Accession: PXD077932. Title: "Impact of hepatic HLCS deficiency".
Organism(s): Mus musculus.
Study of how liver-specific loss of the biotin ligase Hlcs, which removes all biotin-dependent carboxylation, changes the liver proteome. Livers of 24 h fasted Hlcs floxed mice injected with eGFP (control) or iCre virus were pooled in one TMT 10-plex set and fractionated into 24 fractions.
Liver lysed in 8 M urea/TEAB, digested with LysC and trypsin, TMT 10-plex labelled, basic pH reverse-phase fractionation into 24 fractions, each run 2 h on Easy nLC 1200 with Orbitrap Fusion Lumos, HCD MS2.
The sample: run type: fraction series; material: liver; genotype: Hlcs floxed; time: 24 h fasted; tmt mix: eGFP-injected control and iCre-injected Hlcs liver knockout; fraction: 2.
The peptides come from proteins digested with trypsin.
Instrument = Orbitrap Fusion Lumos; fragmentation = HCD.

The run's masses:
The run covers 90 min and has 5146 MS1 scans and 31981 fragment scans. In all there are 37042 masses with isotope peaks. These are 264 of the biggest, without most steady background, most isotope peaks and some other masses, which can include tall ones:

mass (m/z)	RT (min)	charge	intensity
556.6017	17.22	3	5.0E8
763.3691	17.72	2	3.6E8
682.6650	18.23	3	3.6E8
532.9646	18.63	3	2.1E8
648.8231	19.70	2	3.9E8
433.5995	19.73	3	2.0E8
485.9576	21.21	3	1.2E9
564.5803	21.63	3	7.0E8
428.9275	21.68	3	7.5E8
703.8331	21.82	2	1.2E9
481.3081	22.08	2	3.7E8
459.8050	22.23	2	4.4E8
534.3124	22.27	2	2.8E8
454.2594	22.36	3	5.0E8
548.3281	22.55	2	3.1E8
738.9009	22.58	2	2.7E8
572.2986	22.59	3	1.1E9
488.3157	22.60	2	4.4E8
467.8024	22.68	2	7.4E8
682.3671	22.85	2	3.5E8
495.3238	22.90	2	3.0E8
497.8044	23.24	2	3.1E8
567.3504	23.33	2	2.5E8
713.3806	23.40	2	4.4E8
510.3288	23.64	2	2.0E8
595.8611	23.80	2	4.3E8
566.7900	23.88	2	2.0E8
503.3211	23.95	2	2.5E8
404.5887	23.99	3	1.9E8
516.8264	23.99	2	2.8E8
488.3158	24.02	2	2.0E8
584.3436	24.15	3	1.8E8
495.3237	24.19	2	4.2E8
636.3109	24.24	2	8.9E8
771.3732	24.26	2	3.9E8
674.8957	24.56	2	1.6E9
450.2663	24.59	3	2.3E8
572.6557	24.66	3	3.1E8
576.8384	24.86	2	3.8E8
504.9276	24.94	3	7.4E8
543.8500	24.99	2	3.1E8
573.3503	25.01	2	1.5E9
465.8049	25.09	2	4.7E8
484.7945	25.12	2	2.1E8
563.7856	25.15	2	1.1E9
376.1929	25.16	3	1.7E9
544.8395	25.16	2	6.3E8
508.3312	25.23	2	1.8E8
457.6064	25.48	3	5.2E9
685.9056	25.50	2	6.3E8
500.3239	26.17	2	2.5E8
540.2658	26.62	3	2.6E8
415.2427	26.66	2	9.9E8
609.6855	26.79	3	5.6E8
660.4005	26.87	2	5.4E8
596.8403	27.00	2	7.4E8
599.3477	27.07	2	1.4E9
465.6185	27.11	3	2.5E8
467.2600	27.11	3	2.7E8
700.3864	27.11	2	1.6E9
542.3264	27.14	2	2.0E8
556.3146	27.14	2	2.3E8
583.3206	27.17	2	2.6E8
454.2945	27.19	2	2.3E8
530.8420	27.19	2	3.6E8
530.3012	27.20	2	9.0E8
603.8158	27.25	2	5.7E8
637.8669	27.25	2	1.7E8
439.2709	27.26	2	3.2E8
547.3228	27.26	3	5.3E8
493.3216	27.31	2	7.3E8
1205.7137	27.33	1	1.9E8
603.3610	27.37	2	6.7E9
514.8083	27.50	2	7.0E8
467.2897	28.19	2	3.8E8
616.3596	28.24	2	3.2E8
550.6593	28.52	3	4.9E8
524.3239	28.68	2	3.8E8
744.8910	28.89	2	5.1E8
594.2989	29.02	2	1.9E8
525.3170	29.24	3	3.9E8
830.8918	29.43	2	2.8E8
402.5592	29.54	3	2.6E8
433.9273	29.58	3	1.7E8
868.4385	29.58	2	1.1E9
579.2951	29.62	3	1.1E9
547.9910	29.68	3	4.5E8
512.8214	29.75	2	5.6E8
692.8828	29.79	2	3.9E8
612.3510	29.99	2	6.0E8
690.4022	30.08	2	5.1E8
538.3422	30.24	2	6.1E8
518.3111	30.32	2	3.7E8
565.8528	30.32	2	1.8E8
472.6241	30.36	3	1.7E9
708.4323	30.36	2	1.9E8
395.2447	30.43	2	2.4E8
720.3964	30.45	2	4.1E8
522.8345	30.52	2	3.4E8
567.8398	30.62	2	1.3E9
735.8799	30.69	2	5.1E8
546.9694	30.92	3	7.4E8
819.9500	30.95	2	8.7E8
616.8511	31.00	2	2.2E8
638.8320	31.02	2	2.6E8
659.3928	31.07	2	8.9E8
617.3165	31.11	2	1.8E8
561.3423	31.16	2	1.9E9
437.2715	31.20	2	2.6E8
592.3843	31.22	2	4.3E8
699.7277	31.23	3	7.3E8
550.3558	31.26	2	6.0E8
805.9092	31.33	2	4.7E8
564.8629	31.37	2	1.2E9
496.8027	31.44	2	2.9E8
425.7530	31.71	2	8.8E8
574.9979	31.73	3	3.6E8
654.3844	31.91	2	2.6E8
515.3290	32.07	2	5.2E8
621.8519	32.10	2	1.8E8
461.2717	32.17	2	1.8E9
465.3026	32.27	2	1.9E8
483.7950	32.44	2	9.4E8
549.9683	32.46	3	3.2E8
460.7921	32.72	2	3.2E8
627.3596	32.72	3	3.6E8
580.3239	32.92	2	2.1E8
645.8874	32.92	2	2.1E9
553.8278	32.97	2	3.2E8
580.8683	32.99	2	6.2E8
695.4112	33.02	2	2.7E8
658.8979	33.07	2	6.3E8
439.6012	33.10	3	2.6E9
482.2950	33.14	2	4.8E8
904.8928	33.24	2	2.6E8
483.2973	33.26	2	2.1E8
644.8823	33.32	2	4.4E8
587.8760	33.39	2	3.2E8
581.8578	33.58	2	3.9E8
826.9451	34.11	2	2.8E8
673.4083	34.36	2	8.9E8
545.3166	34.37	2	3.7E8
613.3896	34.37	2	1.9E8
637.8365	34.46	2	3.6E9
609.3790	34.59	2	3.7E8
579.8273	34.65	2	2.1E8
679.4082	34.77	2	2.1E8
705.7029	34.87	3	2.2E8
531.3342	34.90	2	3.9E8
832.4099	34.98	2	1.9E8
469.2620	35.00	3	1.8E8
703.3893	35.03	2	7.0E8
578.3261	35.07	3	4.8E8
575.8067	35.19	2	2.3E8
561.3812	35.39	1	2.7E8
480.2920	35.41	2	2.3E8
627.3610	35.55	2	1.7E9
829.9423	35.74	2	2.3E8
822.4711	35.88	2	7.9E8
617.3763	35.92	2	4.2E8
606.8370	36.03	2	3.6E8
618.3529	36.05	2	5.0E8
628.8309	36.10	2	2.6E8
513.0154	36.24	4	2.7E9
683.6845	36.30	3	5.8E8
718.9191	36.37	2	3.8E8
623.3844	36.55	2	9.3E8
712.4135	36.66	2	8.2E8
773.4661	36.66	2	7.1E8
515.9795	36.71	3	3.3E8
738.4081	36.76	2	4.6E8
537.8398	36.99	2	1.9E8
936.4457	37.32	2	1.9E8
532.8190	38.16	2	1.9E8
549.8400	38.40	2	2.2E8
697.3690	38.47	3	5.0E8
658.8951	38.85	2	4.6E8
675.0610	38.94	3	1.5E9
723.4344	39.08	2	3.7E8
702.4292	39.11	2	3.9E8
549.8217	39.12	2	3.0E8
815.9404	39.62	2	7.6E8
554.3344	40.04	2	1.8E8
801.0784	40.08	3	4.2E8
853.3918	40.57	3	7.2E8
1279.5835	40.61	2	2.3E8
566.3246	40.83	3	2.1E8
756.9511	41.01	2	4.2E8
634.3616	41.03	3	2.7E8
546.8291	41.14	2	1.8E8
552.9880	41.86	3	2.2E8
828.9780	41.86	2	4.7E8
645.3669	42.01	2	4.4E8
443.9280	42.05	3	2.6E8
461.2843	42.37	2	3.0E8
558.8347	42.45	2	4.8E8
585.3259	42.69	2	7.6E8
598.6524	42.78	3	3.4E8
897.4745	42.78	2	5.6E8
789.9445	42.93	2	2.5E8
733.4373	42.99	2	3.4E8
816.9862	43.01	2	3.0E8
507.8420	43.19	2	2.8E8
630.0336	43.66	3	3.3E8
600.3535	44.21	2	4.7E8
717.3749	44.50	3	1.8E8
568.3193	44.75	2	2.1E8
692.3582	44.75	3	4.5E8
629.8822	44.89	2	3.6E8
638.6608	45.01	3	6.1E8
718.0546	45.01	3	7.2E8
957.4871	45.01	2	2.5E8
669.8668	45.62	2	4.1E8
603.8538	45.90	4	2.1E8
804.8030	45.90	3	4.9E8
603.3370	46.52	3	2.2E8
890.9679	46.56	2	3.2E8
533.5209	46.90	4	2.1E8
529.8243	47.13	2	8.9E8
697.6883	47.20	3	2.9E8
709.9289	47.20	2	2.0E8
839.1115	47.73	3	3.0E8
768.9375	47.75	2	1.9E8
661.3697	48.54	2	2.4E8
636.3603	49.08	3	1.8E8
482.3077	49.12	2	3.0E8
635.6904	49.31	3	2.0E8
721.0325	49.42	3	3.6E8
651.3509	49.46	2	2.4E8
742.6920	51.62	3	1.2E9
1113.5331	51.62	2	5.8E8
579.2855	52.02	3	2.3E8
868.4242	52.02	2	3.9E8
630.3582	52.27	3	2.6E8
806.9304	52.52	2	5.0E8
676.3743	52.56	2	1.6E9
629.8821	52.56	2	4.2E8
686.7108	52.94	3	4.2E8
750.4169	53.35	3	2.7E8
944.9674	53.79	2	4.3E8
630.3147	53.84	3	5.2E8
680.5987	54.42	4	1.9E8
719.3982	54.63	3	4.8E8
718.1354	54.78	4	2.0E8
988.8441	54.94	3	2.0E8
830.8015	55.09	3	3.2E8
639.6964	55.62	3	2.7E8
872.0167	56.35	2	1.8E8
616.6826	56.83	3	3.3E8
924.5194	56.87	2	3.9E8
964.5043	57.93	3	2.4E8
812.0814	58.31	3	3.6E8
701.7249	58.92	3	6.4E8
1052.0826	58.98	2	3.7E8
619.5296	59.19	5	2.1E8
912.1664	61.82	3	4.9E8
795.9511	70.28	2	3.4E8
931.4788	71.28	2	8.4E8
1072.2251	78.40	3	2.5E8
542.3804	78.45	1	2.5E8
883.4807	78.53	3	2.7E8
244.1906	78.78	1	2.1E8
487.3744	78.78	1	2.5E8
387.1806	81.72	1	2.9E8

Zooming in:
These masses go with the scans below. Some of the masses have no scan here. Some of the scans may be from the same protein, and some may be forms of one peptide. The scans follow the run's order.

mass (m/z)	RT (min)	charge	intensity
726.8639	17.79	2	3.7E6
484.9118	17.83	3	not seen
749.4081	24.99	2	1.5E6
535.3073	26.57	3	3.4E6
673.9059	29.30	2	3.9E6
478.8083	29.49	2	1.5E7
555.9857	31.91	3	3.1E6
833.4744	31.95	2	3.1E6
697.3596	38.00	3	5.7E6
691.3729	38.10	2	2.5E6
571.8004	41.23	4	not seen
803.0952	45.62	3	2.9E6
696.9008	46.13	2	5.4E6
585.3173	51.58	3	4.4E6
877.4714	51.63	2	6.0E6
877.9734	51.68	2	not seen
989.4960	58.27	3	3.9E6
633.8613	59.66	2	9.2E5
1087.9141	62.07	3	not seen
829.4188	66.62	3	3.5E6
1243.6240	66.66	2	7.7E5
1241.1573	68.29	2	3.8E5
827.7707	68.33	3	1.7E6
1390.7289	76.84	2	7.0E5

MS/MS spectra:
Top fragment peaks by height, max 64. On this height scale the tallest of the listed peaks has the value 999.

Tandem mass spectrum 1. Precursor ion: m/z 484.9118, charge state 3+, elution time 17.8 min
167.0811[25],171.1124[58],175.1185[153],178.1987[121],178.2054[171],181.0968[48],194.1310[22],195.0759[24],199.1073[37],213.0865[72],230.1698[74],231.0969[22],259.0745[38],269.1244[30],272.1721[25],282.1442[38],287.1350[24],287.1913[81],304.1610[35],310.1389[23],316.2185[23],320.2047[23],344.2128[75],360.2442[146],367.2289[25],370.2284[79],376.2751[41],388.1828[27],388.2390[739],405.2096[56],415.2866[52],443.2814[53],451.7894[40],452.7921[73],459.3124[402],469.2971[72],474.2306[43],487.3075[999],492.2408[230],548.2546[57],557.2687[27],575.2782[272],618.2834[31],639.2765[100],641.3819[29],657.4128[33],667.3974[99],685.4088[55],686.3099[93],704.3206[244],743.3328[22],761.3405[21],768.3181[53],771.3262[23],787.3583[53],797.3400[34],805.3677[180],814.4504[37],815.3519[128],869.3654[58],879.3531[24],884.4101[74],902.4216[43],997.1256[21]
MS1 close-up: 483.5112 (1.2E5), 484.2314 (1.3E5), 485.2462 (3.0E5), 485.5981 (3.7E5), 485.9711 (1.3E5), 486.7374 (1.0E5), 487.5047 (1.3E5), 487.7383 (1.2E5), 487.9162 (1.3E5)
Rank 1: [TMT6plex]-GTVPTEM[Oxidation]STER, 99%
From: Apolipoprotein B-100 (Apob, E9Q414)
Matched peaks: b3 = 487.3075, b2 = 388.2390, a3 = 459.3124, y5-CH4SO = 575.2782, y6-CH4SO = 704.3206, y4 = 492.2408, y7-CH4SO = 805.3677, y1 = 175.1185, a2 = 360.2442, y5 = 639.2765, b5-H2O = 667.3974, b1 = 287.1913, b2-H2O = 370.2284, whole tag = 230.1698, b3-H2O = 469.2971, internal-TE-H2O = 213.0865, y7 = 869.3654, internal-PT-CO = 171.1124, y3 = 405.2096, b5 = 685.4088, y6 = 768.3181, internal-PT-H2O = 181.0968, y4-H2O = 474.2306, y8-CH4SO = 902.4216, internal-PT = 199.1073, b6 = 814.4504, y2 = 304.1610, a5 = 657.4128, y3-NH3 = 388.1828, y2-NH3 = 287.1350, internal-TE = 231.0969

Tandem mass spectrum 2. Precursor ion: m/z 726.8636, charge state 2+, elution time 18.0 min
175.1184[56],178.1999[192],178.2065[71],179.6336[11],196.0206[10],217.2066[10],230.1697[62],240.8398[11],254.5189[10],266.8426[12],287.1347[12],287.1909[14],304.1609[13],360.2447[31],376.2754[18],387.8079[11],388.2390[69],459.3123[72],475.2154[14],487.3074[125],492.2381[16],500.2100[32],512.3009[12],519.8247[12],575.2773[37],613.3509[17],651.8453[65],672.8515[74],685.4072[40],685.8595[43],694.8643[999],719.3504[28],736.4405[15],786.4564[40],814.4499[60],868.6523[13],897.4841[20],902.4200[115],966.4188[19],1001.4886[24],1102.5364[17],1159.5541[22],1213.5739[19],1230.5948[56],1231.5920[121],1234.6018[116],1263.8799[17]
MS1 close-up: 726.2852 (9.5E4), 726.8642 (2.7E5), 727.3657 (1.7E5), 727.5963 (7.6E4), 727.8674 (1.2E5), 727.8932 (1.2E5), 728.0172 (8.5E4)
The same neutral mass as scan 1, in a different charge state and at about the same time. Recurring here: that scan's b1, b2, b3, b5, b6, y1, y2 and y4.
Rank 1: [TMT6plex]-GTVPTEM[Oxidation]STER, 99%
From: Apolipoprotein B-100 (Apob, E9Q414)
Matched peaks: parent-CH4SO 2+ = 694.8643, b3 = 487.3074, y8-CH4SO = 902.4200, a3 = 459.3123, b2 = 388.2390, whole tag = 230.1697, b6 = 814.4499, y1 = 175.1184, b5 = 685.4072, a6 = 786.4564, y5-CH4SO = 575.2773, a2 = 360.2447, y9-CH4SO = 1001.4886, b7-CH4SO = 897.4841, y8 = 966.4188, y10-CH4SO = 1102.5364, y4 = 492.2381, b1 = 287.1909, y4-NH3 = 475.2154, y2 = 304.1609, y2-NH3 = 287.1347

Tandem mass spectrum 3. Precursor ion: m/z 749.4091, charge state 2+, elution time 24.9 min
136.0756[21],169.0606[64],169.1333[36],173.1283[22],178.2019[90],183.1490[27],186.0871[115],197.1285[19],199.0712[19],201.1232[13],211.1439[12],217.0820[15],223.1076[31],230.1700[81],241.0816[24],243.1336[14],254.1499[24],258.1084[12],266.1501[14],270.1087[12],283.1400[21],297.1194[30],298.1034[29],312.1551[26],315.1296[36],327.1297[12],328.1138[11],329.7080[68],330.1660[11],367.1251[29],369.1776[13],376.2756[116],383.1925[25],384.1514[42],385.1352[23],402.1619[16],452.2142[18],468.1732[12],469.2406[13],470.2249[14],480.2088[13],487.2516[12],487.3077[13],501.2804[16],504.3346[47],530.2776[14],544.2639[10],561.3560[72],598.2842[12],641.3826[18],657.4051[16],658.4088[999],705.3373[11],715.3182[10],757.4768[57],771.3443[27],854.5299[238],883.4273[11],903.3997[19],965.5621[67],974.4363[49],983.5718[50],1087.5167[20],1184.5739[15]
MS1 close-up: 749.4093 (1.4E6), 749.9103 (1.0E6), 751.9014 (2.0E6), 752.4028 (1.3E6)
Rank 1: GQESIEPVPGQK[TMT6plex], 99%
From: Translation initiation factor eIF2B subunit gamma (Eif2b3, B1AUN2)
Matched peaks: y4 = 658.4088, y6 = 854.5299, y1 = 376.2756, b2 = 186.0871, whole tag = 230.1700, y3 = 561.3560, y7-H2O = 965.5621, b2-NH3 = 169.0606, y5 = 757.4768, y7 = 983.5718, y2 = 504.3346, b4-H2O = 384.1514, internal-PV-CO = 169.1333, b3 = 315.1296, b3-H2O = 297.1194, b3-NH3 = 298.1034, internal-ESI-H2O = 312.1551, internal-VPG = 254.1499, b4-NH3 = 385.1352, internal-SI-CO = 173.1283, internal-PGQ = 283.1400, internal-ES-H2O = 199.0712, internal-PV = 197.1285, y4-NH3 = 641.3826, b4 = 402.1619, internal-ES = 217.0820, internal-IE = 243.1336, y2-NH3 = 487.3077, internal-SI = 201.1232, internal-QE = 258.1084, internal-ESI = 330.1660

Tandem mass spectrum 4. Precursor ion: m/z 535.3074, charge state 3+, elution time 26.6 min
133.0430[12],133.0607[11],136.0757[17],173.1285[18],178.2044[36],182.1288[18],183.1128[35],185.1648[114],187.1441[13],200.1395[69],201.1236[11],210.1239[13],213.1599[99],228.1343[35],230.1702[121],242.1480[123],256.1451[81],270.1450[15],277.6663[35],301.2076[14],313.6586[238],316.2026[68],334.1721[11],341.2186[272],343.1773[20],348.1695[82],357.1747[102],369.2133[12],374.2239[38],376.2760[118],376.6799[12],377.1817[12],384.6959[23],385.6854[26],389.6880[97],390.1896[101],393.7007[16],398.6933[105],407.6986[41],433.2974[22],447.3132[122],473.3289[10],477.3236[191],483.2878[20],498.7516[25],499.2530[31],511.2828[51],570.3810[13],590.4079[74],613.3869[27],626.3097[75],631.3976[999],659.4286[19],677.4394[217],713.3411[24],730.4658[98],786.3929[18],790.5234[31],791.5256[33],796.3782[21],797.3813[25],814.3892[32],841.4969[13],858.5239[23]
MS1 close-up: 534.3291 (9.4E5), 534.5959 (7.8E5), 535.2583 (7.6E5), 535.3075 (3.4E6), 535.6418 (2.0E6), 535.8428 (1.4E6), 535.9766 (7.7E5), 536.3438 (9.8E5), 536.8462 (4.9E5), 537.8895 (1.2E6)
Rank 1: [TMT6plex]-GSHDSTISLTK[TMT6plex], 99%
From: Apolipoprotein B-100 (Apob, E9Q414)
Matched peaks: b4 2+ = 313.6586, y4 = 677.4394, y2 = 477.3236, whole tag = 230.1702, y1 = 376.2760, b6-H2O 2+ = 398.6933, b5 2+ = 357.1747, b5-H2O 2+ = 348.1695, b3 2+ = 256.1451, b4 = 626.3097, y3 = 590.4079, b3 = 511.2828, b6 2+ = 407.6986, b2 = 374.2239, b6 = 814.3892, y5 = 790.5234, b8-H2O 2+ iso1 = 499.2530, b8-H2O 2+ = 498.7516, b5 = 713.3411, b6-H2O = 796.3782, a3 = 483.2878, y4-H2O = 659.4286, a6 = 786.3929

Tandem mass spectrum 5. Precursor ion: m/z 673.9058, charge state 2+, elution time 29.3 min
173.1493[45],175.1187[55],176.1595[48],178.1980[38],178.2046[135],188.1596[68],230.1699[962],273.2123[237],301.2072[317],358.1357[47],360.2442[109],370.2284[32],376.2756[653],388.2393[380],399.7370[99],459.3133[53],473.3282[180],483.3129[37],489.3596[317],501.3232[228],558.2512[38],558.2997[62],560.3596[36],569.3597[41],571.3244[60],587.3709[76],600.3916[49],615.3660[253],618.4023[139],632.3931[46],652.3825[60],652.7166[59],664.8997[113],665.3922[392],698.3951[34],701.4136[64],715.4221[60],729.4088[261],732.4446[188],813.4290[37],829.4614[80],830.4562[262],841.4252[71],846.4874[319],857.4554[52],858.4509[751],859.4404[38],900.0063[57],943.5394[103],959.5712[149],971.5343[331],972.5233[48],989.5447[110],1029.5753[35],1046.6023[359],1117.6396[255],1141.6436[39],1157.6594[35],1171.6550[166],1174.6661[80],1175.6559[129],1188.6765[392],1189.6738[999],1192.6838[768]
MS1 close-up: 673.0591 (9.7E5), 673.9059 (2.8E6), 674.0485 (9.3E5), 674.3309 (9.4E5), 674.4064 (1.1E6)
Rank 1: [TMT6plex]-ASLNNEIK[TMT6plex], 99%
From: Apolipoprotein B-100 (Apob, E9Q414)
Matched peaks: whole tag = 230.1699, b6 = 858.4509, y1 = 376.2756, parent-NH3 2+ = 665.3922, b2 = 388.2393, y7 = 1046.6023, b7 = 971.5343, y5 = 846.4874, y2 = 489.3596, b1 = 301.2072, a6 = 830.4562, b5 = 729.4088, b4 = 615.3660, a1 = 273.2123, b3 = 501.3232, y4 = 732.4446, a3 = 473.3282, y6 = 959.5712, y3 = 618.4023, parent-H2O 2+ = 664.8997, a2 = 360.2442, a7 = 943.5394, y5-NH3 = 829.4614, a4 = 587.3709, b6-NH3 = 841.4252, a5 = 701.4136, y4-NH3 = 715.4221, y3-H2O = 600.3916, internal-NNE = 358.1357, b3-H2O = 483.3129, y7-NH3 = 1029.5753, b2-H2O = 370.2284

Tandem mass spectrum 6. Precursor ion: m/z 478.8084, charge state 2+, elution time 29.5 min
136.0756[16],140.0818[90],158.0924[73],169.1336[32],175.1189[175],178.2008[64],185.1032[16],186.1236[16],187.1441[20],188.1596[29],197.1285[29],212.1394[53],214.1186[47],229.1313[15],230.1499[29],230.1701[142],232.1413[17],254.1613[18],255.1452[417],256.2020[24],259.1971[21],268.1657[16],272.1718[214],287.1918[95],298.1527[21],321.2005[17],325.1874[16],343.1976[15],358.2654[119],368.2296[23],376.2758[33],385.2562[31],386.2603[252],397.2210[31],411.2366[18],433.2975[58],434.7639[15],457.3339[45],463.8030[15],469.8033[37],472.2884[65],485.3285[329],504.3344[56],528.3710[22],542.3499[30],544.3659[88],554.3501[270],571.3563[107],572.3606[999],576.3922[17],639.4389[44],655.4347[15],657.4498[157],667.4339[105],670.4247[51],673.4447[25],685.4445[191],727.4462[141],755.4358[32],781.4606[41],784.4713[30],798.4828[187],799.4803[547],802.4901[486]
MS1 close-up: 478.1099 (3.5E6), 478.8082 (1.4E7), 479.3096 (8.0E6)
Rank 1: [TMT6plex]-GVVSIPR, 99%
From: Apolipoprotein B-100 (Apob, E9Q414)
Matched peaks: b4 = 572.3606, y2-NH3 = 255.1452, b3 = 485.3285, b4-H2O = 554.3501, b2 = 386.2603, y2 = 272.1718, b5 = 685.4445, y1 = 175.1189, a5 = 657.4498, whole tag = 230.1701, a2 = 358.2654, y5 = 571.3563, b5-H2O = 667.4339, b1 = 287.1918, a4 = 544.3659, y1-NH3 = 158.0924, y4 = 472.2884, y6 = 670.4247, a3 = 457.3339, parent-H2O 2+ = 469.8033, y3 = 385.2562, y3-NH3 = 368.2296, a1 = 259.1971, y2-H2O = 254.1613

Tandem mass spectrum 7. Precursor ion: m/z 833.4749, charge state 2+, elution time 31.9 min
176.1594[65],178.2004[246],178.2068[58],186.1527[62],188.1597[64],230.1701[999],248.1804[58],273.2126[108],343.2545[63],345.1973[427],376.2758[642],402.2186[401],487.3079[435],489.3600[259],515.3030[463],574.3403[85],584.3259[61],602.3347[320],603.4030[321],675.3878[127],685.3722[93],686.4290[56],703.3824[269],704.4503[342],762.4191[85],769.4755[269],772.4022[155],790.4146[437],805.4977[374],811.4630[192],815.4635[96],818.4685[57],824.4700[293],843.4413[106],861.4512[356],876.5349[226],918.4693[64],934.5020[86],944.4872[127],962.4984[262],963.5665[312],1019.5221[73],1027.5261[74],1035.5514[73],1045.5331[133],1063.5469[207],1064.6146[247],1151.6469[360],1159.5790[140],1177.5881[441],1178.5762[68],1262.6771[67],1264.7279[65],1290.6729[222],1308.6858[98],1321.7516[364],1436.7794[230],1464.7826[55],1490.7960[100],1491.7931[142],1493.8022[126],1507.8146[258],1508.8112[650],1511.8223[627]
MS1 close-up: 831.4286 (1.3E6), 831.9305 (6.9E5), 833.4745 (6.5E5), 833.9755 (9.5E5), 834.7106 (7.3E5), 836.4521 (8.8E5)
Rank 1: [TMT6plex]-DGLSTSATTNLK[TMT6plex], 99%
From: Apolipoprotein B-100 (Apob, E9Q414)
Matched peaks: whole tag = 230.1701, y1 = 376.2758, b3 = 515.3030, b10 = 1177.5881, b6 = 790.4146, a3 = 487.3079, b1 = 345.1973, b2 = 402.2186, y5 = 805.4977, y11 = 1321.7516, y9 = 1151.6469, b7 = 861.4512, y4 = 704.4503, y3 = 603.4030, b4 = 602.3347, y7 = 963.5665, parent-H2O 2+ = 824.4700, b5 = 703.3824, b8 = 962.4984, y2 = 489.3600, y8 = 1064.6146, y6 = 876.5349, b11 = 1290.6729, b9 = 1063.5469, b6-H2O = 772.4022, b10-H2O = 1159.5790, b9-H2O = 1045.5331, b8-H2O = 944.4872, a5 = 675.3878, b7-H2O = 843.4413, b5-H2O = 685.3722, a8 = 934.5020, a4 = 574.3403, a6 = 762.4191, a9 = 1035.5514, a11 = 1262.6771, y10 = 1264.7279, b4-H2O = 584.3259

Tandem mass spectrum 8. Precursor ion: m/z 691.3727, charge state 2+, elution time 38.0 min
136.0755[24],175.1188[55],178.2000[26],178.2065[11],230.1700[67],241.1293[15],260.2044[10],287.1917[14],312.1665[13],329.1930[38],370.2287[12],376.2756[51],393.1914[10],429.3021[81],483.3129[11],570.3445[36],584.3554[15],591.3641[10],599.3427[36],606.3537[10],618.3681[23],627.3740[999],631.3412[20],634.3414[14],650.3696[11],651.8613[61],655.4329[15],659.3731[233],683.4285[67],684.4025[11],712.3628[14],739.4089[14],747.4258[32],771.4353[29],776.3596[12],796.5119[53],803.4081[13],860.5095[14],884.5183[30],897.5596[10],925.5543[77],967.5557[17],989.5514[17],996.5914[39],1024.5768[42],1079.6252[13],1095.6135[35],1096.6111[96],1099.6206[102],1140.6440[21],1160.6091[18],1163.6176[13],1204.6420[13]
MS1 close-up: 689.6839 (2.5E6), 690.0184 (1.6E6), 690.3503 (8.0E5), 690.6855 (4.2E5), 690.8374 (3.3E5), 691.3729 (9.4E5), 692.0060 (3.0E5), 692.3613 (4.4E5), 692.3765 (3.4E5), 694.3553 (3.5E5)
Rank 1: [TMT6plex]-GM[Oxidation]ISLLEAM[Oxidation]R, 90%
From: Apolipoprotein B-100 (Apob, E9Q414)
Matched peaks: parent-CH4SO 2+ = 659.3731, b7-CH4SO = 925.5543, b5-CH4SO = 683.4285, whole tag = 230.1700, y1 = 175.1188, b6-CH4SO = 796.5119, b8-CH4SO = 996.5914, y3-CH4SO = 329.1930, b4-CH4SO = 570.3445, b5 = 747.4258, y8-CH4SO = 884.5183, y7-CH4SO = 771.4353, b7 = 989.5514, b1 = 287.1917, b4 = 634.3414, b6 = 860.5095, b2-CH4SO = 370.2287, b3-CH4SO = 483.3129, y6-CH4SO = 684.4025, y3 = 393.1914

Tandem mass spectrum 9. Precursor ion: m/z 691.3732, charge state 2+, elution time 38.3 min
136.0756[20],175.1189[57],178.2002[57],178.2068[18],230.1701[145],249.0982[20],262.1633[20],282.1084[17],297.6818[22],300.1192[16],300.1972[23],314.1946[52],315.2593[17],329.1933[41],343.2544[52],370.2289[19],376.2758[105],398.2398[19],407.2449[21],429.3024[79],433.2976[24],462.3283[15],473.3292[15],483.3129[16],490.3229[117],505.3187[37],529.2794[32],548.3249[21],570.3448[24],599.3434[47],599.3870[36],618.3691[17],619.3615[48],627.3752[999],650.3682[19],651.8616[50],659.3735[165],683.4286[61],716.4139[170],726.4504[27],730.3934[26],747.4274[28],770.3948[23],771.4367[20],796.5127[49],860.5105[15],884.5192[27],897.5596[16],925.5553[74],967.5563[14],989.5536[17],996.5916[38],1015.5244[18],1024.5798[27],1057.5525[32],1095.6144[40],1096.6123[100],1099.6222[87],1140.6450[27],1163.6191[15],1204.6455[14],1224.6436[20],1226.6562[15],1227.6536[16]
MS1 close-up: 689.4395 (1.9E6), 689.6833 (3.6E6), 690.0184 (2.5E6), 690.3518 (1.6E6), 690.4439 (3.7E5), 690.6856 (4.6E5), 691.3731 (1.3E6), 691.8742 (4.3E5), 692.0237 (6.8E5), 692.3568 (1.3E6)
The same precursor as scan 8 and at about the same time. Shared peaks include scan 8's b5, b6, b7 and y1.
Rank 1: [TMT6plex]-GM[Oxidation]ISLLEAM[Oxidation]R, 90%
From: Apolipoprotein B-100 (Apob, E9Q414)
Matched peaks: parent-CH4SO 2+ = 659.3735, whole tag = 230.1701, b7-CH4SO = 925.5553, b5-CH4SO = 683.4286, y1 = 175.1189, b6-CH4SO = 796.5127, y3-CH4SO = 329.1933, b8-CH4SO = 996.5916, b5 = 747.4274, y8-CH4SO = 884.5192, y6-H2O = 730.3934, b4-CH4SO = 570.3448, y7-CH4SO = 771.4367, b2-CH4SO = 370.2289, b7 = 989.5536, b3-CH4SO = 483.3129, b6 = 860.5105
Further peaks fit a co-eluting peptide: [TMT6plex]-LFHVSEDPSDPNEK[TMT6plex]/3 at m/z 691.36, with y1 = 376.2758, b2 = 490.3229, y2 = 505.3187, y3 = 619.3615, y4 = 716.4139, b4 = 726.4504, y7 = 1015.5244, b7 = 1057.5525

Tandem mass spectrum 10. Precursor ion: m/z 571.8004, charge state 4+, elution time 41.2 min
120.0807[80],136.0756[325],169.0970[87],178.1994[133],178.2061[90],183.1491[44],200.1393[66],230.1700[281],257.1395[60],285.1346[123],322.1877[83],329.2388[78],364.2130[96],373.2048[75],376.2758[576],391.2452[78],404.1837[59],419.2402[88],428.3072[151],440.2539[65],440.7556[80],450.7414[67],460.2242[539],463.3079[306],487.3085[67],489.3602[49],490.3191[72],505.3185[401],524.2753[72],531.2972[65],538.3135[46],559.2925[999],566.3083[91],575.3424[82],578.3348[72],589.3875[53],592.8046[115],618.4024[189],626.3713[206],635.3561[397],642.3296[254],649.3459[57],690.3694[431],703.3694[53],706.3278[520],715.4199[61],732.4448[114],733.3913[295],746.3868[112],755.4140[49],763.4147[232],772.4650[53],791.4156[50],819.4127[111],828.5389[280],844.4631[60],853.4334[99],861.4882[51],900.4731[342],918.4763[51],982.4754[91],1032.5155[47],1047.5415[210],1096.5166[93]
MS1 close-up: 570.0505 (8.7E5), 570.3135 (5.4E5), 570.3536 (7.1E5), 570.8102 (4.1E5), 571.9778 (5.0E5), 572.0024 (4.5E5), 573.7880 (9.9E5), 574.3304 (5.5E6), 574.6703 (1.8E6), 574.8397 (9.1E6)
Rank 1: [TMT6plex]-DDVM[Oxidation]LPALHFHQGDSK[TMT6plex], 99%
From: TBC1 domain family member 15 (Tbc1d15, Q9CXF4)
Matched peaks: b3 = 559.2925, y1 = 376.2758, b2 = 460.2242, b4 = 706.3278, y4 = 635.3561, y6 = 900.4731, y2 = 463.3079, y11 2+ = 733.3913, whole tag = 230.1700, b4-CH4SO = 642.3296, y5 = 763.4147, y7 = 1047.5415, internal-HF = 285.1346, y8 2+ = 592.8046, y5-NH3 = 746.3868, b5 = 819.4127, internal-PALHF = 566.3083, internal-PALH = 419.2402, internal-PA = 169.0970, internal-ALH = 322.1877, imm. F = 120.0807, y5-H2O 2+ = 373.2048, y7 2+ = 524.2753, y3 = 578.3348, y6 2+ = 450.7414, a3 = 531.2972, internal-HF-CO = 257.1395, y9 2+ = 649.3459, internal-PALHFH = 703.3694, a5 = 791.4156, b5-CH4SO = 755.4140
Further peaks fit a co-eluting peptide: [TMT6plex]-VVM[Oxidation]DYENLEK[TMT6plex]/3 at m/z 571.98, with b2 = 428.3072, y2 = 505.3185, b3 = 575.3424, y3 = 618.4024, b4 = 690.3694, y4 = 732.4448, b5 = 853.4334, y5 = 861.4882, b6 = 982.4754, b7 = 1096.5166

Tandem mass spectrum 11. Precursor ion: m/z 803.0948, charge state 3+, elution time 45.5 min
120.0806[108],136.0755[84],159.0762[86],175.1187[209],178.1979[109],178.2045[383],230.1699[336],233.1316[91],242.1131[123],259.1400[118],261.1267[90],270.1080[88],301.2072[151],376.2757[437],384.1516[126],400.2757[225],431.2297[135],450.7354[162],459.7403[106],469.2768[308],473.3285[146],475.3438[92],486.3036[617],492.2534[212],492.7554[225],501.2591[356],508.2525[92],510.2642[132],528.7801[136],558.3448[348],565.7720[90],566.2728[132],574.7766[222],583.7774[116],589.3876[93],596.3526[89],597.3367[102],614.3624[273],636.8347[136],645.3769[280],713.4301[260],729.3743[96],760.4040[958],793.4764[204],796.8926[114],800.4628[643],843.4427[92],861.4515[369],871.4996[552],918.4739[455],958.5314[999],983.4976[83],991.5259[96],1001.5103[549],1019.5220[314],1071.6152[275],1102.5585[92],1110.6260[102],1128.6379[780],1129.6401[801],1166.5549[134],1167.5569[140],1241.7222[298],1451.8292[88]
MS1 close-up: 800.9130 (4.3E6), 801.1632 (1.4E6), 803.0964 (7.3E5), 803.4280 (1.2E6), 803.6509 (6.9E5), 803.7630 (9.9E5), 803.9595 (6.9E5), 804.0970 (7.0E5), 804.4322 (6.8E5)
Rank 1: [TMT6plex]-AVSASDTGTM[Oxidation]LGLSASVQPLTR, 99%
From: Solute carrier family 22 member 18 (Slc67a1, Q78KK3)
Matched peaks: y9 = 958.5314, b6 = 760.4040, y11 iso1 = 1129.6401, y11 = 1128.6379, y7 = 800.4628, y4 = 486.3036, y8 = 871.4996, b9-H2O = 1001.5103, b8 = 918.4739, b7 = 861.4515, b4 = 558.3448, whole tag = 230.1699, b9 = 1019.5220, y4-NH3 = 469.2768, y12 = 1241.7222, b5 = 645.3769, y10 = 1071.6152, y5 = 614.3624, y6 = 713.4301, b2 = 400.2757, y1 = 175.1187, b1 = 301.2072, b10 iso1 = 1167.5569, internal-M[Oxidation]LGL = 431.2297, b10 = 1166.5549, y2-NH3 = 259.1400, y5-NH3 = 597.3367, y11-H2O = 1110.6260, a9 = 991.5259, b7-H2O = 843.4427, b10-CH4SO = 1102.5585, internal-M[Oxidation]L-CO = 233.1316, internal-M[Oxidation]L = 261.1267, y5-H2O = 596.3526, internal-SA = 159.0762

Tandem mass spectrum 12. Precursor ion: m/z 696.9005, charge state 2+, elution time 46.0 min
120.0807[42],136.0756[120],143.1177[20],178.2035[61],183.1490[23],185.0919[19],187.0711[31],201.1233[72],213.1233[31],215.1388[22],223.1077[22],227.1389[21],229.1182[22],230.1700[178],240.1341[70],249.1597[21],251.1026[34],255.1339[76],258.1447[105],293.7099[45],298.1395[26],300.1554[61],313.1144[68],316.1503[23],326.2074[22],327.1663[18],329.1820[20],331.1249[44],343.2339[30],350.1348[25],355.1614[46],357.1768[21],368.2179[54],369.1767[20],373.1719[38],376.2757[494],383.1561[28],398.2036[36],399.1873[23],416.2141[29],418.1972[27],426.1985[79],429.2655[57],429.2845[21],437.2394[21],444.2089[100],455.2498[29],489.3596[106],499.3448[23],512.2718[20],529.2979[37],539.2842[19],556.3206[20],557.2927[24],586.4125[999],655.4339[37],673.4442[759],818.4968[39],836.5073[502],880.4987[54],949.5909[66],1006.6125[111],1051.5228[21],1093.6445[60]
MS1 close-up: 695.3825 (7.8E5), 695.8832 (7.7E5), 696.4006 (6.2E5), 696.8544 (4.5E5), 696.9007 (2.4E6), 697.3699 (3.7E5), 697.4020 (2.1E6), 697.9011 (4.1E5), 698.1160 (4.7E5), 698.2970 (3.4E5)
Rank 1: ADLSGLYSPIK[TMT6plex], 99%
From: Apolipoprotein B-100 (Apob, E9Q414)
Matched peaks: y3 = 586.4125, y4 = 673.4442, y5 = 836.5073, y1 = 376.2757, whole tag = 230.1700, imm. Y = 136.0756, y7 = 1006.6125, y2 = 489.3596, internal-LSG = 258.1447, b5 = 444.2089, b5-H2O = 426.1985, internal-LS = 201.1233, internal-LSG-H2O = 240.1341, y6 = 949.5909, b3 = 300.1554, y8 = 1093.6445, y5-H2O = 818.4968, internal-DLSG = 373.1719, a6 = 529.2979, y4-H2O = 655.4339, internal-YS = 251.1026, b2 = 187.0711, a5 = 416.2141, internal-DLS-H2O = 298.1395, b6 = 557.2927, internal-DLS = 316.1503, internal-DL = 229.1182, internal-YS-CO = 223.1077, b4-H2O = 369.1767, b6-H2O = 539.2842, internal-SP = 185.0919

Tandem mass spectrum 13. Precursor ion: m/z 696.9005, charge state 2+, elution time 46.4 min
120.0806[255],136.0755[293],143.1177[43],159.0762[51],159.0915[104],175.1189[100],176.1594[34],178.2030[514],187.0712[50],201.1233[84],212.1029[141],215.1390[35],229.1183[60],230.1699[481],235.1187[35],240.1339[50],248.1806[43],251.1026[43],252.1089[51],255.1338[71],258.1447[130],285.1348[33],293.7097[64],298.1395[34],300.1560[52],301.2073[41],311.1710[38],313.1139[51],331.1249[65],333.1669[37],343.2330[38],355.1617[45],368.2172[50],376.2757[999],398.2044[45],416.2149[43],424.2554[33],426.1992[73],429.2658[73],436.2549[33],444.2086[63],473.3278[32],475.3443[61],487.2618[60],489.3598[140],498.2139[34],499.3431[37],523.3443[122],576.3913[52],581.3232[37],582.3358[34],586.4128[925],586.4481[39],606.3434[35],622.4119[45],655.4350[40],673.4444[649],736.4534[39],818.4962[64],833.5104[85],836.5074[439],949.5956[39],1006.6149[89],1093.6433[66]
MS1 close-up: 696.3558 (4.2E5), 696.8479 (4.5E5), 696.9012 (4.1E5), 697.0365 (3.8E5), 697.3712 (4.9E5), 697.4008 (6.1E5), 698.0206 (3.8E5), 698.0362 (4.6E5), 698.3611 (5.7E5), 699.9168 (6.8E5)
The same precursor as scan 12 and at about the same time. Recurring here: that scan's y1, y2, y3, y4, y5, y6, y7 and y8.
Rank 1: ADLSGLYSPIK[TMT6plex], 99%
From: Apolipoprotein B-100 (Apob, E9Q414)
Matched peaks: y1 = 376.2757, y3 = 586.4128, y4 = 673.4444, whole tag = 230.1699, y5 = 836.5074, imm. Y = 136.0755, y2 = 489.3598, internal-LSG = 258.1447, y7 = 1006.6149, internal-LS = 201.1233, b5-H2O = 426.1992, y8 = 1093.6433, y5-H2O = 818.4962, b5 = 444.2086, internal-DL = 229.1183, b3 = 300.1560, a2 = 159.0762, internal-LSG-H2O = 240.1339, b2 = 187.0712, internal-YS = 251.1026, a5 = 416.2149, y4-H2O = 655.4350, y6 = 949.5956

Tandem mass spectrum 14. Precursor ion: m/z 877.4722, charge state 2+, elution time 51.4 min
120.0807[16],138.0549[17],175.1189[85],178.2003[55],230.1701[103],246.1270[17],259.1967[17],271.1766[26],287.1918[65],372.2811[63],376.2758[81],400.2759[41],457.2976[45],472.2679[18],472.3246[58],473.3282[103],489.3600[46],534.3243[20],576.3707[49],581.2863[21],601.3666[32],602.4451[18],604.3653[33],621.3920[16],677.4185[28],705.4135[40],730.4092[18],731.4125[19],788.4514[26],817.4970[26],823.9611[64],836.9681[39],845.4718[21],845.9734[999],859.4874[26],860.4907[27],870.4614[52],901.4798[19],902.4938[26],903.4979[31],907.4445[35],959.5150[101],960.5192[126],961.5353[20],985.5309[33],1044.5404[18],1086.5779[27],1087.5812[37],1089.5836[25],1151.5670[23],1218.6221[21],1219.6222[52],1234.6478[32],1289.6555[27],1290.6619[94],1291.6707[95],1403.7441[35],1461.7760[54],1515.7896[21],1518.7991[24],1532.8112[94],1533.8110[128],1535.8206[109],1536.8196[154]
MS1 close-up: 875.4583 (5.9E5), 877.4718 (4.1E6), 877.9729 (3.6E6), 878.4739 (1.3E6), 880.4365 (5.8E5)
Rank 1: [TMT6plex]-GLGFTM[Oxidation]ATEEAIIR, 90%
From: Major vault protein (Mvp, Q3THX5)
Matched peaks: whole tag = 230.1701, y12-CH4SO iso1 = 1291.6707, y12-CH4SO = 1290.6619, y1 = 175.1189, b1 = 287.1918, a2 = 372.2811, y4 = 472.3246, a4 = 576.3707, b3 = 457.2976, b2 = 400.2759, b5 = 705.4135, y13-CH4SO = 1403.7441, b4 = 604.3653, y9-CH4SO = 985.5309, y5 = 601.3666, a5 = 677.4185, b7-CH4SO iso1 = 860.4907, b11-CH4SO = 1289.6555, y10-CH4SO = 1086.5779, b7-CH4SO = 859.4874, y8 = 902.4938, y2-NH3 = 271.1766, b6-CH4SO = 788.4514, b9-CH4SO = 1089.5836, parent-CH4SO 2+ = 845.4718, b10-CH4SO = 1218.6221, y6 = 730.4092, a1 = 259.1967, imm. F = 120.0807

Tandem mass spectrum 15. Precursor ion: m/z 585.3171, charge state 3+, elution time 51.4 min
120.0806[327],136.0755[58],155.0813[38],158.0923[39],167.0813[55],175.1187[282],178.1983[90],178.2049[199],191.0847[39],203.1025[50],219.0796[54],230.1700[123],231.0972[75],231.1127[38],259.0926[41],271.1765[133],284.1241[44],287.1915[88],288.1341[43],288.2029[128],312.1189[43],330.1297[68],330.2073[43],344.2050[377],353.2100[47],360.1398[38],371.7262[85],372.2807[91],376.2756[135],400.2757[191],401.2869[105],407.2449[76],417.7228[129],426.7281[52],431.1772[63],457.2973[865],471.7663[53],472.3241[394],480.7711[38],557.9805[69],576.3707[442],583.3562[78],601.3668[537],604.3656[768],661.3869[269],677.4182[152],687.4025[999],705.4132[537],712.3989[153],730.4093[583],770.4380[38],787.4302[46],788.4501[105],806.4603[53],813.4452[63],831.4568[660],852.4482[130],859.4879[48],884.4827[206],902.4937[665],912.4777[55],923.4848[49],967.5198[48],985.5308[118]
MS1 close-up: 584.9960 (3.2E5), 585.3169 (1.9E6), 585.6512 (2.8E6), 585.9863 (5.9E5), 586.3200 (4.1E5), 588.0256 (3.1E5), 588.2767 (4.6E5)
The same neutral mass as scan 14, in a different charge state and at about the same time. Shared peaks include scan 14's b3, b4, b5, y1, y4, y5, y6 and y8.
Rank 1: [TMT6plex]-GLGFTM[Oxidation]ATEEAIIR, 99%
From: Major vault protein (Mvp, Q3THX5)
Matched peaks: b5-H2O = 687.4025, b3 = 457.2973, b4 = 604.3656, y8 = 902.4937, y7 = 831.4568, y6 = 730.4093, y5 = 601.3668, b5 = 705.4132, a4 = 576.3707, y4 = 472.3241, imm. F = 120.0806, y1 = 175.1187, y8-H2O = 884.4827, b2 = 400.2757, y6-H2O = 712.3989, a5 = 677.4182, y2-NH3 = 271.1765, b6 = 852.4482, y2 = 288.2029, whole tag = 230.1700, y9-CH4SO = 985.5308, y3 = 401.2869, b6-CH4SO = 788.4501, a2 = 372.2807, b1 = 287.1915, y5-H2O = 583.3562, internal-TE = 231.0972, internal-EEA = 330.1297, y7-H2O = 813.4452, internal-ATEE = 431.1772, internal-M[Oxidation]A = 219.0796, internal-TE-CO = 203.1025, b7 = 923.4848, b7-CH4SO = 859.4879, internal-EEA-H2O = 312.1189, internal-EE = 259.0926, internal-M[Oxidation]A-CO = 191.0847, y1-NH3 = 158.0923, internal-TEE = 360.1398

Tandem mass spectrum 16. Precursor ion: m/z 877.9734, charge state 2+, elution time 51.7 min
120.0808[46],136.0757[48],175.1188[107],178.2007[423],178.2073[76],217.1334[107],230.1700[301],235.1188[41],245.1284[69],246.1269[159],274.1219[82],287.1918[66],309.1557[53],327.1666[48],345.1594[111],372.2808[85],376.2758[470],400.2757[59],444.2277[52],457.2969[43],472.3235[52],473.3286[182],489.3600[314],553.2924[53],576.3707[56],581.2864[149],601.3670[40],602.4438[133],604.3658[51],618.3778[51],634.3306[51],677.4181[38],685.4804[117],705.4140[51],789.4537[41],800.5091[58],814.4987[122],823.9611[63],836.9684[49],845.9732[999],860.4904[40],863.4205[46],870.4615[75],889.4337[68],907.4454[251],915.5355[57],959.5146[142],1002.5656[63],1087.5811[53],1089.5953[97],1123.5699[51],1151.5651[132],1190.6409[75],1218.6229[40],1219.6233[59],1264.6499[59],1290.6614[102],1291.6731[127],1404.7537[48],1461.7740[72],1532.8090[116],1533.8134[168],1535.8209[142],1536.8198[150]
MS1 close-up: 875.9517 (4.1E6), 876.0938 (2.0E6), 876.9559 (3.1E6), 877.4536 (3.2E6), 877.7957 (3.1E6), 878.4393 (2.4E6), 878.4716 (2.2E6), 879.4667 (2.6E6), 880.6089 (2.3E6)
Rank 1: [TMT6plex]-GLGFTM[Oxidation]ATEEAIIR picked at isotope +1, 90%
From: Major vault protein (Mvp, Q3THX5)
Matched peaks: whole tag = 230.1700, y12-CH4SO iso1 = 1291.6731, y1 = 175.1188, y12-CH4SO = 1290.6614, a2 = 372.2808, b1 = 287.1918, b2 = 400.2757, b10-CH4SO iso1 = 1219.6233, a4 = 576.3707, y4 = 472.3235, b5 = 705.4140, b4 = 604.3658, imm. F = 120.0808, b3 = 457.2969, b10-CH4SO = 1218.6229, y5 = 601.3670, a5 = 677.4181

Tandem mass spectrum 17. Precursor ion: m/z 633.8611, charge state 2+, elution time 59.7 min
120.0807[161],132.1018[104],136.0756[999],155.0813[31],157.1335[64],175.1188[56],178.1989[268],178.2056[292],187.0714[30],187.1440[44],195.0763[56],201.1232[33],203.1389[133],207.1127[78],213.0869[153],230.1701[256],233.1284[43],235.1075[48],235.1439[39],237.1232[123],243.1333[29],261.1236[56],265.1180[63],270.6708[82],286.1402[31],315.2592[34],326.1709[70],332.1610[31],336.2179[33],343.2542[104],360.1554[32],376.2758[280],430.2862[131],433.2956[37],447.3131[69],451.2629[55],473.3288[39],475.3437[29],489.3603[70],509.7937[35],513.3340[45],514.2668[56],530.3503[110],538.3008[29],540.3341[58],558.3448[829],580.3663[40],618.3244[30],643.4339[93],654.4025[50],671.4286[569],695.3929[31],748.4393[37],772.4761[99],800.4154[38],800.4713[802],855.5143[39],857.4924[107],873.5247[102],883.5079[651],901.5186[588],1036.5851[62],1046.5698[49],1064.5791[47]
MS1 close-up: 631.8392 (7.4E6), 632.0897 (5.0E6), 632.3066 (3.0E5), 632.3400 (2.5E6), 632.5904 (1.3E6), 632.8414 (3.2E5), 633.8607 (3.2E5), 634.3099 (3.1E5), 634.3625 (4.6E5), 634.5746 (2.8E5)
Rank 1: [TMT6plex]-LSQLETYAI, 99%
From: Apolipoprotein B-100 (Apob, E9Q414)
Matched peaks: imm. Y = 136.0756, b3 = 558.3448, b5 = 800.4713, b6-H2O = 883.5079, b6 = 901.5186, b4 = 671.4286, whole tag = 230.1701, y2 = 203.1389, b2 = 430.2862, internal-TY-CO = 237.1232, a3 = 530.3503, b1 = 343.2542, y1 = 132.1018, a6 = 873.5247, a5 = 772.4761, a4 = 643.4339, internal-YA-CO = 207.1127, internal-TY = 265.1180, a7 = 1036.5851, b3-H2O = 540.3341, b4-NH3 = 654.4025, b7-H2O = 1046.5698, internal-YA = 235.1075, b7 = 1064.5791, a1 = 315.2592, internal-LE = 243.1333

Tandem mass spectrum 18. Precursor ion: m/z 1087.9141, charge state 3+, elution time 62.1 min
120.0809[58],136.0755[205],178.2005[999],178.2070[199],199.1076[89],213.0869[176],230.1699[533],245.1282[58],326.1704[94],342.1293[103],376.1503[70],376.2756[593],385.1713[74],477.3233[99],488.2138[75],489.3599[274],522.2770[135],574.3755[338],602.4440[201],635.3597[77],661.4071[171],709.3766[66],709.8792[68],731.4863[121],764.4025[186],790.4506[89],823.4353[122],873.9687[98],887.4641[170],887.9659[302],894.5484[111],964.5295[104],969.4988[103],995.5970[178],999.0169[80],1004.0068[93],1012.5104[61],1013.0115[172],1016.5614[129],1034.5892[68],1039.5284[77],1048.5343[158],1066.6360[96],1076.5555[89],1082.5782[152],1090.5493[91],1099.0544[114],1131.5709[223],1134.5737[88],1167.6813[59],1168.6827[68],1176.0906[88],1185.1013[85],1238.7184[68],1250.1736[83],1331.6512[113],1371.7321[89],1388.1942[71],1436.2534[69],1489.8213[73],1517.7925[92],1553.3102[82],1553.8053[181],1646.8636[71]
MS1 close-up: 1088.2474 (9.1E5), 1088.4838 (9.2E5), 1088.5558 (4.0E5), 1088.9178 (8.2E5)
Rank 1: [TMT6plex]-YELELRPTGEVEQYSATATYELLK[TMT6plex], 99%
From: Apolipoprotein B-100 (Apob, E9Q414)
Matched peaks: y1 = 376.2756, whole tag = 230.1699, b13 2+ iso1 = 887.9659, y2 = 489.3599, imm. Y = 136.0755, y3 = 602.4440, b4 = 764.4025, y6 = 995.5970, b13 2+ = 887.4641, b2 = 522.2770, b6-NH3 = 1016.5614, b12 2+ = 823.4353, y4 = 731.4863, y5 = 894.5484, y7 = 1066.6360, b15-NH3 2+ = 1004.0068, b19-NH3 2+ = 1176.0906, b3 = 635.3597, internal-PTGE = 385.1713, b10 2+ iso1 = 709.8792, y9 = 1238.7184, y8 iso1 = 1168.6827, b10 2+ = 709.3766, b15 2+ = 1012.5104, y8 = 1167.6813

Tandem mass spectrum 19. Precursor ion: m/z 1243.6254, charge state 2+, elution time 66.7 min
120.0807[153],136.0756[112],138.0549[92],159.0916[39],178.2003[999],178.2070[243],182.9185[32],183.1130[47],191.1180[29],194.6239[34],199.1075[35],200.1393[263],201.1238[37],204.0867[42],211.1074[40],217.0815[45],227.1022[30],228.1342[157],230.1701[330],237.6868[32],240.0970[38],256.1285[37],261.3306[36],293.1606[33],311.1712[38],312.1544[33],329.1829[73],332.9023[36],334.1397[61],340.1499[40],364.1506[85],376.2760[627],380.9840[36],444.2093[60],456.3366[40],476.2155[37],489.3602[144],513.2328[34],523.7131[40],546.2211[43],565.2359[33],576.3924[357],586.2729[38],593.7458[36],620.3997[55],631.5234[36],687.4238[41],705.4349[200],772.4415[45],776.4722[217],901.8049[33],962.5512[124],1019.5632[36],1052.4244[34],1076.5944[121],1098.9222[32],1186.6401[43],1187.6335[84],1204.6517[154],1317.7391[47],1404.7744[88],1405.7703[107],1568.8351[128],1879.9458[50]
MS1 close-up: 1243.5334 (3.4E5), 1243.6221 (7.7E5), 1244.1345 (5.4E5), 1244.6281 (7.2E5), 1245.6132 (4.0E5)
Rank 1: NITDFAEQYSIQNWAESIK[TMT6plex], 99%
From: Apolipoprotein B-100 (Apob, E9Q414)
Matched peaks: y1 = 376.2760, y3 = 576.3924, whole tag = 230.1701, a2 = 200.1393, y5 = 776.4722, y4 = 705.4349, b2 = 228.1342, y8 = 1204.6517, imm. F = 120.0807, y2 = 489.3602, y6 = 962.5512, y7 = 1076.5944, imm. Y = 136.0756, y10 iso1 = 1405.7703, y10 = 1404.7744, internal-TDF = 364.1506, y8-NH3 = 1187.6335, b3 = 329.1829, internal-DFA = 334.1397, b4 = 444.2093, y9 = 1317.7391, internal-SI-H2O = 183.1130, internal-TD = 217.0815, y8-H2O = 1186.6401, y4-H2O = 687.4238, b2-NH3 = 211.1074, imm. W = 159.0916, b3-H2O = 311.1712, internal-SI = 201.1238, internal-FAEQ = 476.2155, b3-NH3 = 312.1544

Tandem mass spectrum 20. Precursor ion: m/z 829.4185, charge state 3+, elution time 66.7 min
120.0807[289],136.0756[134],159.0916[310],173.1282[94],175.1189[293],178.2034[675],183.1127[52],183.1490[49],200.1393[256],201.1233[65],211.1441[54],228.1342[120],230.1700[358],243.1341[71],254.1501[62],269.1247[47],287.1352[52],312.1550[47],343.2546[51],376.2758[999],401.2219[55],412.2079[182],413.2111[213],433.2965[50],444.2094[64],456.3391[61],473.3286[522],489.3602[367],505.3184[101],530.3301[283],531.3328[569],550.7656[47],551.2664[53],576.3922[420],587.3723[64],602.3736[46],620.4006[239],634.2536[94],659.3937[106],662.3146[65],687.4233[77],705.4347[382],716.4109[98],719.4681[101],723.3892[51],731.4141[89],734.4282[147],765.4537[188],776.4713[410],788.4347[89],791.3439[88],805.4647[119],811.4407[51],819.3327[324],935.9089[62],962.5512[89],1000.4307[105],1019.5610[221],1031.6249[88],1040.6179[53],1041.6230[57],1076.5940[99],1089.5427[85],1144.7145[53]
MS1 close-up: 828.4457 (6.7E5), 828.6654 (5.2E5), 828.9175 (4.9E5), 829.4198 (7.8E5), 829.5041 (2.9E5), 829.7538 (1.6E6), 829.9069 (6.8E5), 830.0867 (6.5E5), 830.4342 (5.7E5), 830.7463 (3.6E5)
Same neutral mass as scan 19, in a different charge state and at about the same time. Shared peaks include that scan's b4, y1, y2, y3, y4, y5, y6 and y7.
Rank 1: NITDFAEQYSIQNWAESIK[TMT6plex], 99%
From: Apolipoprotein B-100 (Apob, E9Q414)
Matched peaks: y1 = 376.2758, y3 = 576.3922, y5 = 776.4713, y4 = 705.4347, y2 = 489.3602, whole tag = 230.1700, imm. W = 159.0916, imm. F = 120.0807, a2 = 200.1393, imm. Y = 136.0756, b2 = 228.1342, y7 = 1076.5940, y6 = 962.5512, y4-H2O = 687.4233, b6 = 662.3146, b4 = 444.2094, b3-NH3 = 312.1550

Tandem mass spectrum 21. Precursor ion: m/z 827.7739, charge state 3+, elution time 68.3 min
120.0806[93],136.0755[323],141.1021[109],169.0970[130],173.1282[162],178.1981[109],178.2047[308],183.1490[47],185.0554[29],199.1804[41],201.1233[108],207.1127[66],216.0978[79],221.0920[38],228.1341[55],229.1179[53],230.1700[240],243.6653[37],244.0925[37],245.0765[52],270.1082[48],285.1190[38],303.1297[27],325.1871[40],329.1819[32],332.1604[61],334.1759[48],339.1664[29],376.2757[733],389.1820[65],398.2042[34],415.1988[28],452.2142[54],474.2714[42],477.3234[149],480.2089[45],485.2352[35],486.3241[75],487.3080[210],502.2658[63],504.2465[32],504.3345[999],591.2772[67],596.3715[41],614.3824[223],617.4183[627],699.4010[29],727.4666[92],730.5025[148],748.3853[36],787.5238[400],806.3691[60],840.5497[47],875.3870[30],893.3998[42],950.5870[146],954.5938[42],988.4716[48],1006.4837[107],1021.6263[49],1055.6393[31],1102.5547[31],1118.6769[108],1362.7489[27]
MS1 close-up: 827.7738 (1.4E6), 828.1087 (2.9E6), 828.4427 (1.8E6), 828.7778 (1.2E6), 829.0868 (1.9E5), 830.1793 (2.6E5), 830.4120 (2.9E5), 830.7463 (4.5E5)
Rank 1: SLSQSFENLLDEPAYGLIQK[TMT6plex], 99%
From: TBC1 domain family member 15 (Tbc1d15, Q9CXF4)
Matched peaks: y2 = 504.3345, y1 = 376.2757, y3 = 617.4183, y5 = 787.5238, imm. Y = 136.0755, whole tag = 230.1700, y2-NH3 = 487.3080, a2 = 173.1282, y4 = 730.5025, y6 = 950.5870, internal-PA = 169.0970, internal-PA-CO = 141.1021, b2 = 201.1233, y8 = 1118.6769, b9 = 1006.4837, imm. F = 120.0806, internal-SQ = 216.0978, y2-H2O = 486.3241, internal-PAYG = 389.1820, internal-PAYGL = 502.2658, internal-PAY = 332.1604, internal-NL = 228.1341, internal-LD = 229.1179, internal-DE = 245.0765, y7 = 1021.6263, b9-H2O = 988.4716, internal-YGL = 334.1759, b8 = 893.3998, internal-YG = 221.0920, internal-SQS-H2O = 285.1190, internal-EN = 244.0925, b5-H2O = 485.2352, b4-H2O = 398.2042, internal-LSQ = 329.1819, internal-FENL = 504.2465, b8-H2O = 875.3870, internal-SQS = 303.1297, y10 = 1362.7489

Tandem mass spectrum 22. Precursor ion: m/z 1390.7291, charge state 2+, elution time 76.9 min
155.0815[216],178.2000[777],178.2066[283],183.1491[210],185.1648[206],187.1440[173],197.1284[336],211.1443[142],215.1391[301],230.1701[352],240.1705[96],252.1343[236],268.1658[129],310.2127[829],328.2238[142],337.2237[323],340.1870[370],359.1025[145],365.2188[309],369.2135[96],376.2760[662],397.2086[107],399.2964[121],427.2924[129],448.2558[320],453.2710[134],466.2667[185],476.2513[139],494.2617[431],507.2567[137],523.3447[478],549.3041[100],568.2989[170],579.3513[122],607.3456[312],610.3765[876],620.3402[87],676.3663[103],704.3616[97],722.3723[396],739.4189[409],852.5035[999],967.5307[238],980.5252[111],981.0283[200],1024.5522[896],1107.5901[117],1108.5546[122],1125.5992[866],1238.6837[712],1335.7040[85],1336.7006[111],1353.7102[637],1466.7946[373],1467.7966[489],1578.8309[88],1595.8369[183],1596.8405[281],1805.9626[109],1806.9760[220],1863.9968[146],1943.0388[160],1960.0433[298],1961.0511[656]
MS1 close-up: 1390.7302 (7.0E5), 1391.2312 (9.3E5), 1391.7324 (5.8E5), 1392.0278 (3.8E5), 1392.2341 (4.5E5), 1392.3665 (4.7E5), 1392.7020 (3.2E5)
Rank 1: none found

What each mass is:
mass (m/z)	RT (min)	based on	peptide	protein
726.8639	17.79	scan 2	[TMT6plex]-GTVPTEM[Oxidation]STER	Apob
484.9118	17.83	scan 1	[TMT6plex]-GTVPTEM[Oxidation]STER	Apob
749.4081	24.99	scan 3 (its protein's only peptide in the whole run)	GQESIEPVPGQK[TMT6plex]	Eif2b3 (rests on one peptide)
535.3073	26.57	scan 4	[TMT6plex]-GSHDSTISLTK[TMT6plex]	Apob
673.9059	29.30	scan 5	[TMT6plex]-ASLNNEIK[TMT6plex]	Apob
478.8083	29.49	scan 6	[TMT6plex]-GVVSIPR	Apob
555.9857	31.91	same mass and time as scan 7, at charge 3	[TMT6plex]-DGLSTSATTNLK[TMT6plex]	Apob
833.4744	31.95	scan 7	[TMT6plex]-DGLSTSATTNLK[TMT6plex]	Apob
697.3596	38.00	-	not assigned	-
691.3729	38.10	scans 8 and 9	[TMT6plex]-GM[Oxidation]ISLLEAM[Oxidation]R	Apob
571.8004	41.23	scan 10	[TMT6plex]-DDVM[Oxidation]LPALHFHQGDSK[TMT6plex]	Tbc1d15
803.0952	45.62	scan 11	[TMT6plex]-AVSASDTGTM[Oxidation]LGLSASVQPLTR	Slc67a1
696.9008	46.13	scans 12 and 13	ADLSGLYSPIK[TMT6plex]	Apob
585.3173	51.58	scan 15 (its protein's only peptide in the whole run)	[TMT6plex]-GLGFTM[Oxidation]ATEEAIIR	Mvp (rests on one peptide)
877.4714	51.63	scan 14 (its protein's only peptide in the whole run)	[TMT6plex]-GLGFTM[Oxidation]ATEEAIIR	Mvp (rests on one peptide)
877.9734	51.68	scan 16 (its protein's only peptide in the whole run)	[TMT6plex]-GLGFTM[Oxidation]ATEEAIIR picked at isotope +1	Mvp (rests on one peptide)
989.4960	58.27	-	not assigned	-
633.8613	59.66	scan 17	[TMT6plex]-LSQLETYAI	Apob
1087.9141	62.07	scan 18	[TMT6plex]-YELELRPTGEVEQYSATATYELLK[TMT6plex]	Apob
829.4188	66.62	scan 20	NITDFAEQYSIQNWAESIK[TMT6plex]	Apob
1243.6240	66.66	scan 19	NITDFAEQYSIQNWAESIK[TMT6plex]	Apob
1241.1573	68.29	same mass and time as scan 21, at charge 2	SLSQSFENLLDEPAYGLIQK[TMT6plex]	Tbc1d15
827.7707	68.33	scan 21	SLSQSFENLLDEPAYGLIQK[TMT6plex]	Tbc1d15
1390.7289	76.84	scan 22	not assigned	-

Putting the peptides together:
- Scans 1, 2, 4, 5, 6, 7, 8, 9, 12, 13, 17, 18, 19 and 20: 10 peptides of Apolipoprotein B-100 (Apob, E9Q414). These scans cover residues 197-207, 1001-1024, 1122-1128, 1650-1661, 2014-2024, 2086-2095, 2170-2178, 2554-2572, 2898-2905 and 3403-3413 of its 4505 residues.
- Scans 10 and 21: 2 peptides of TBC1 domain family member 15 (Tbc1d15, Q9CXF4). These scans cover residues 156-171 and 201-220 of its 671 residues.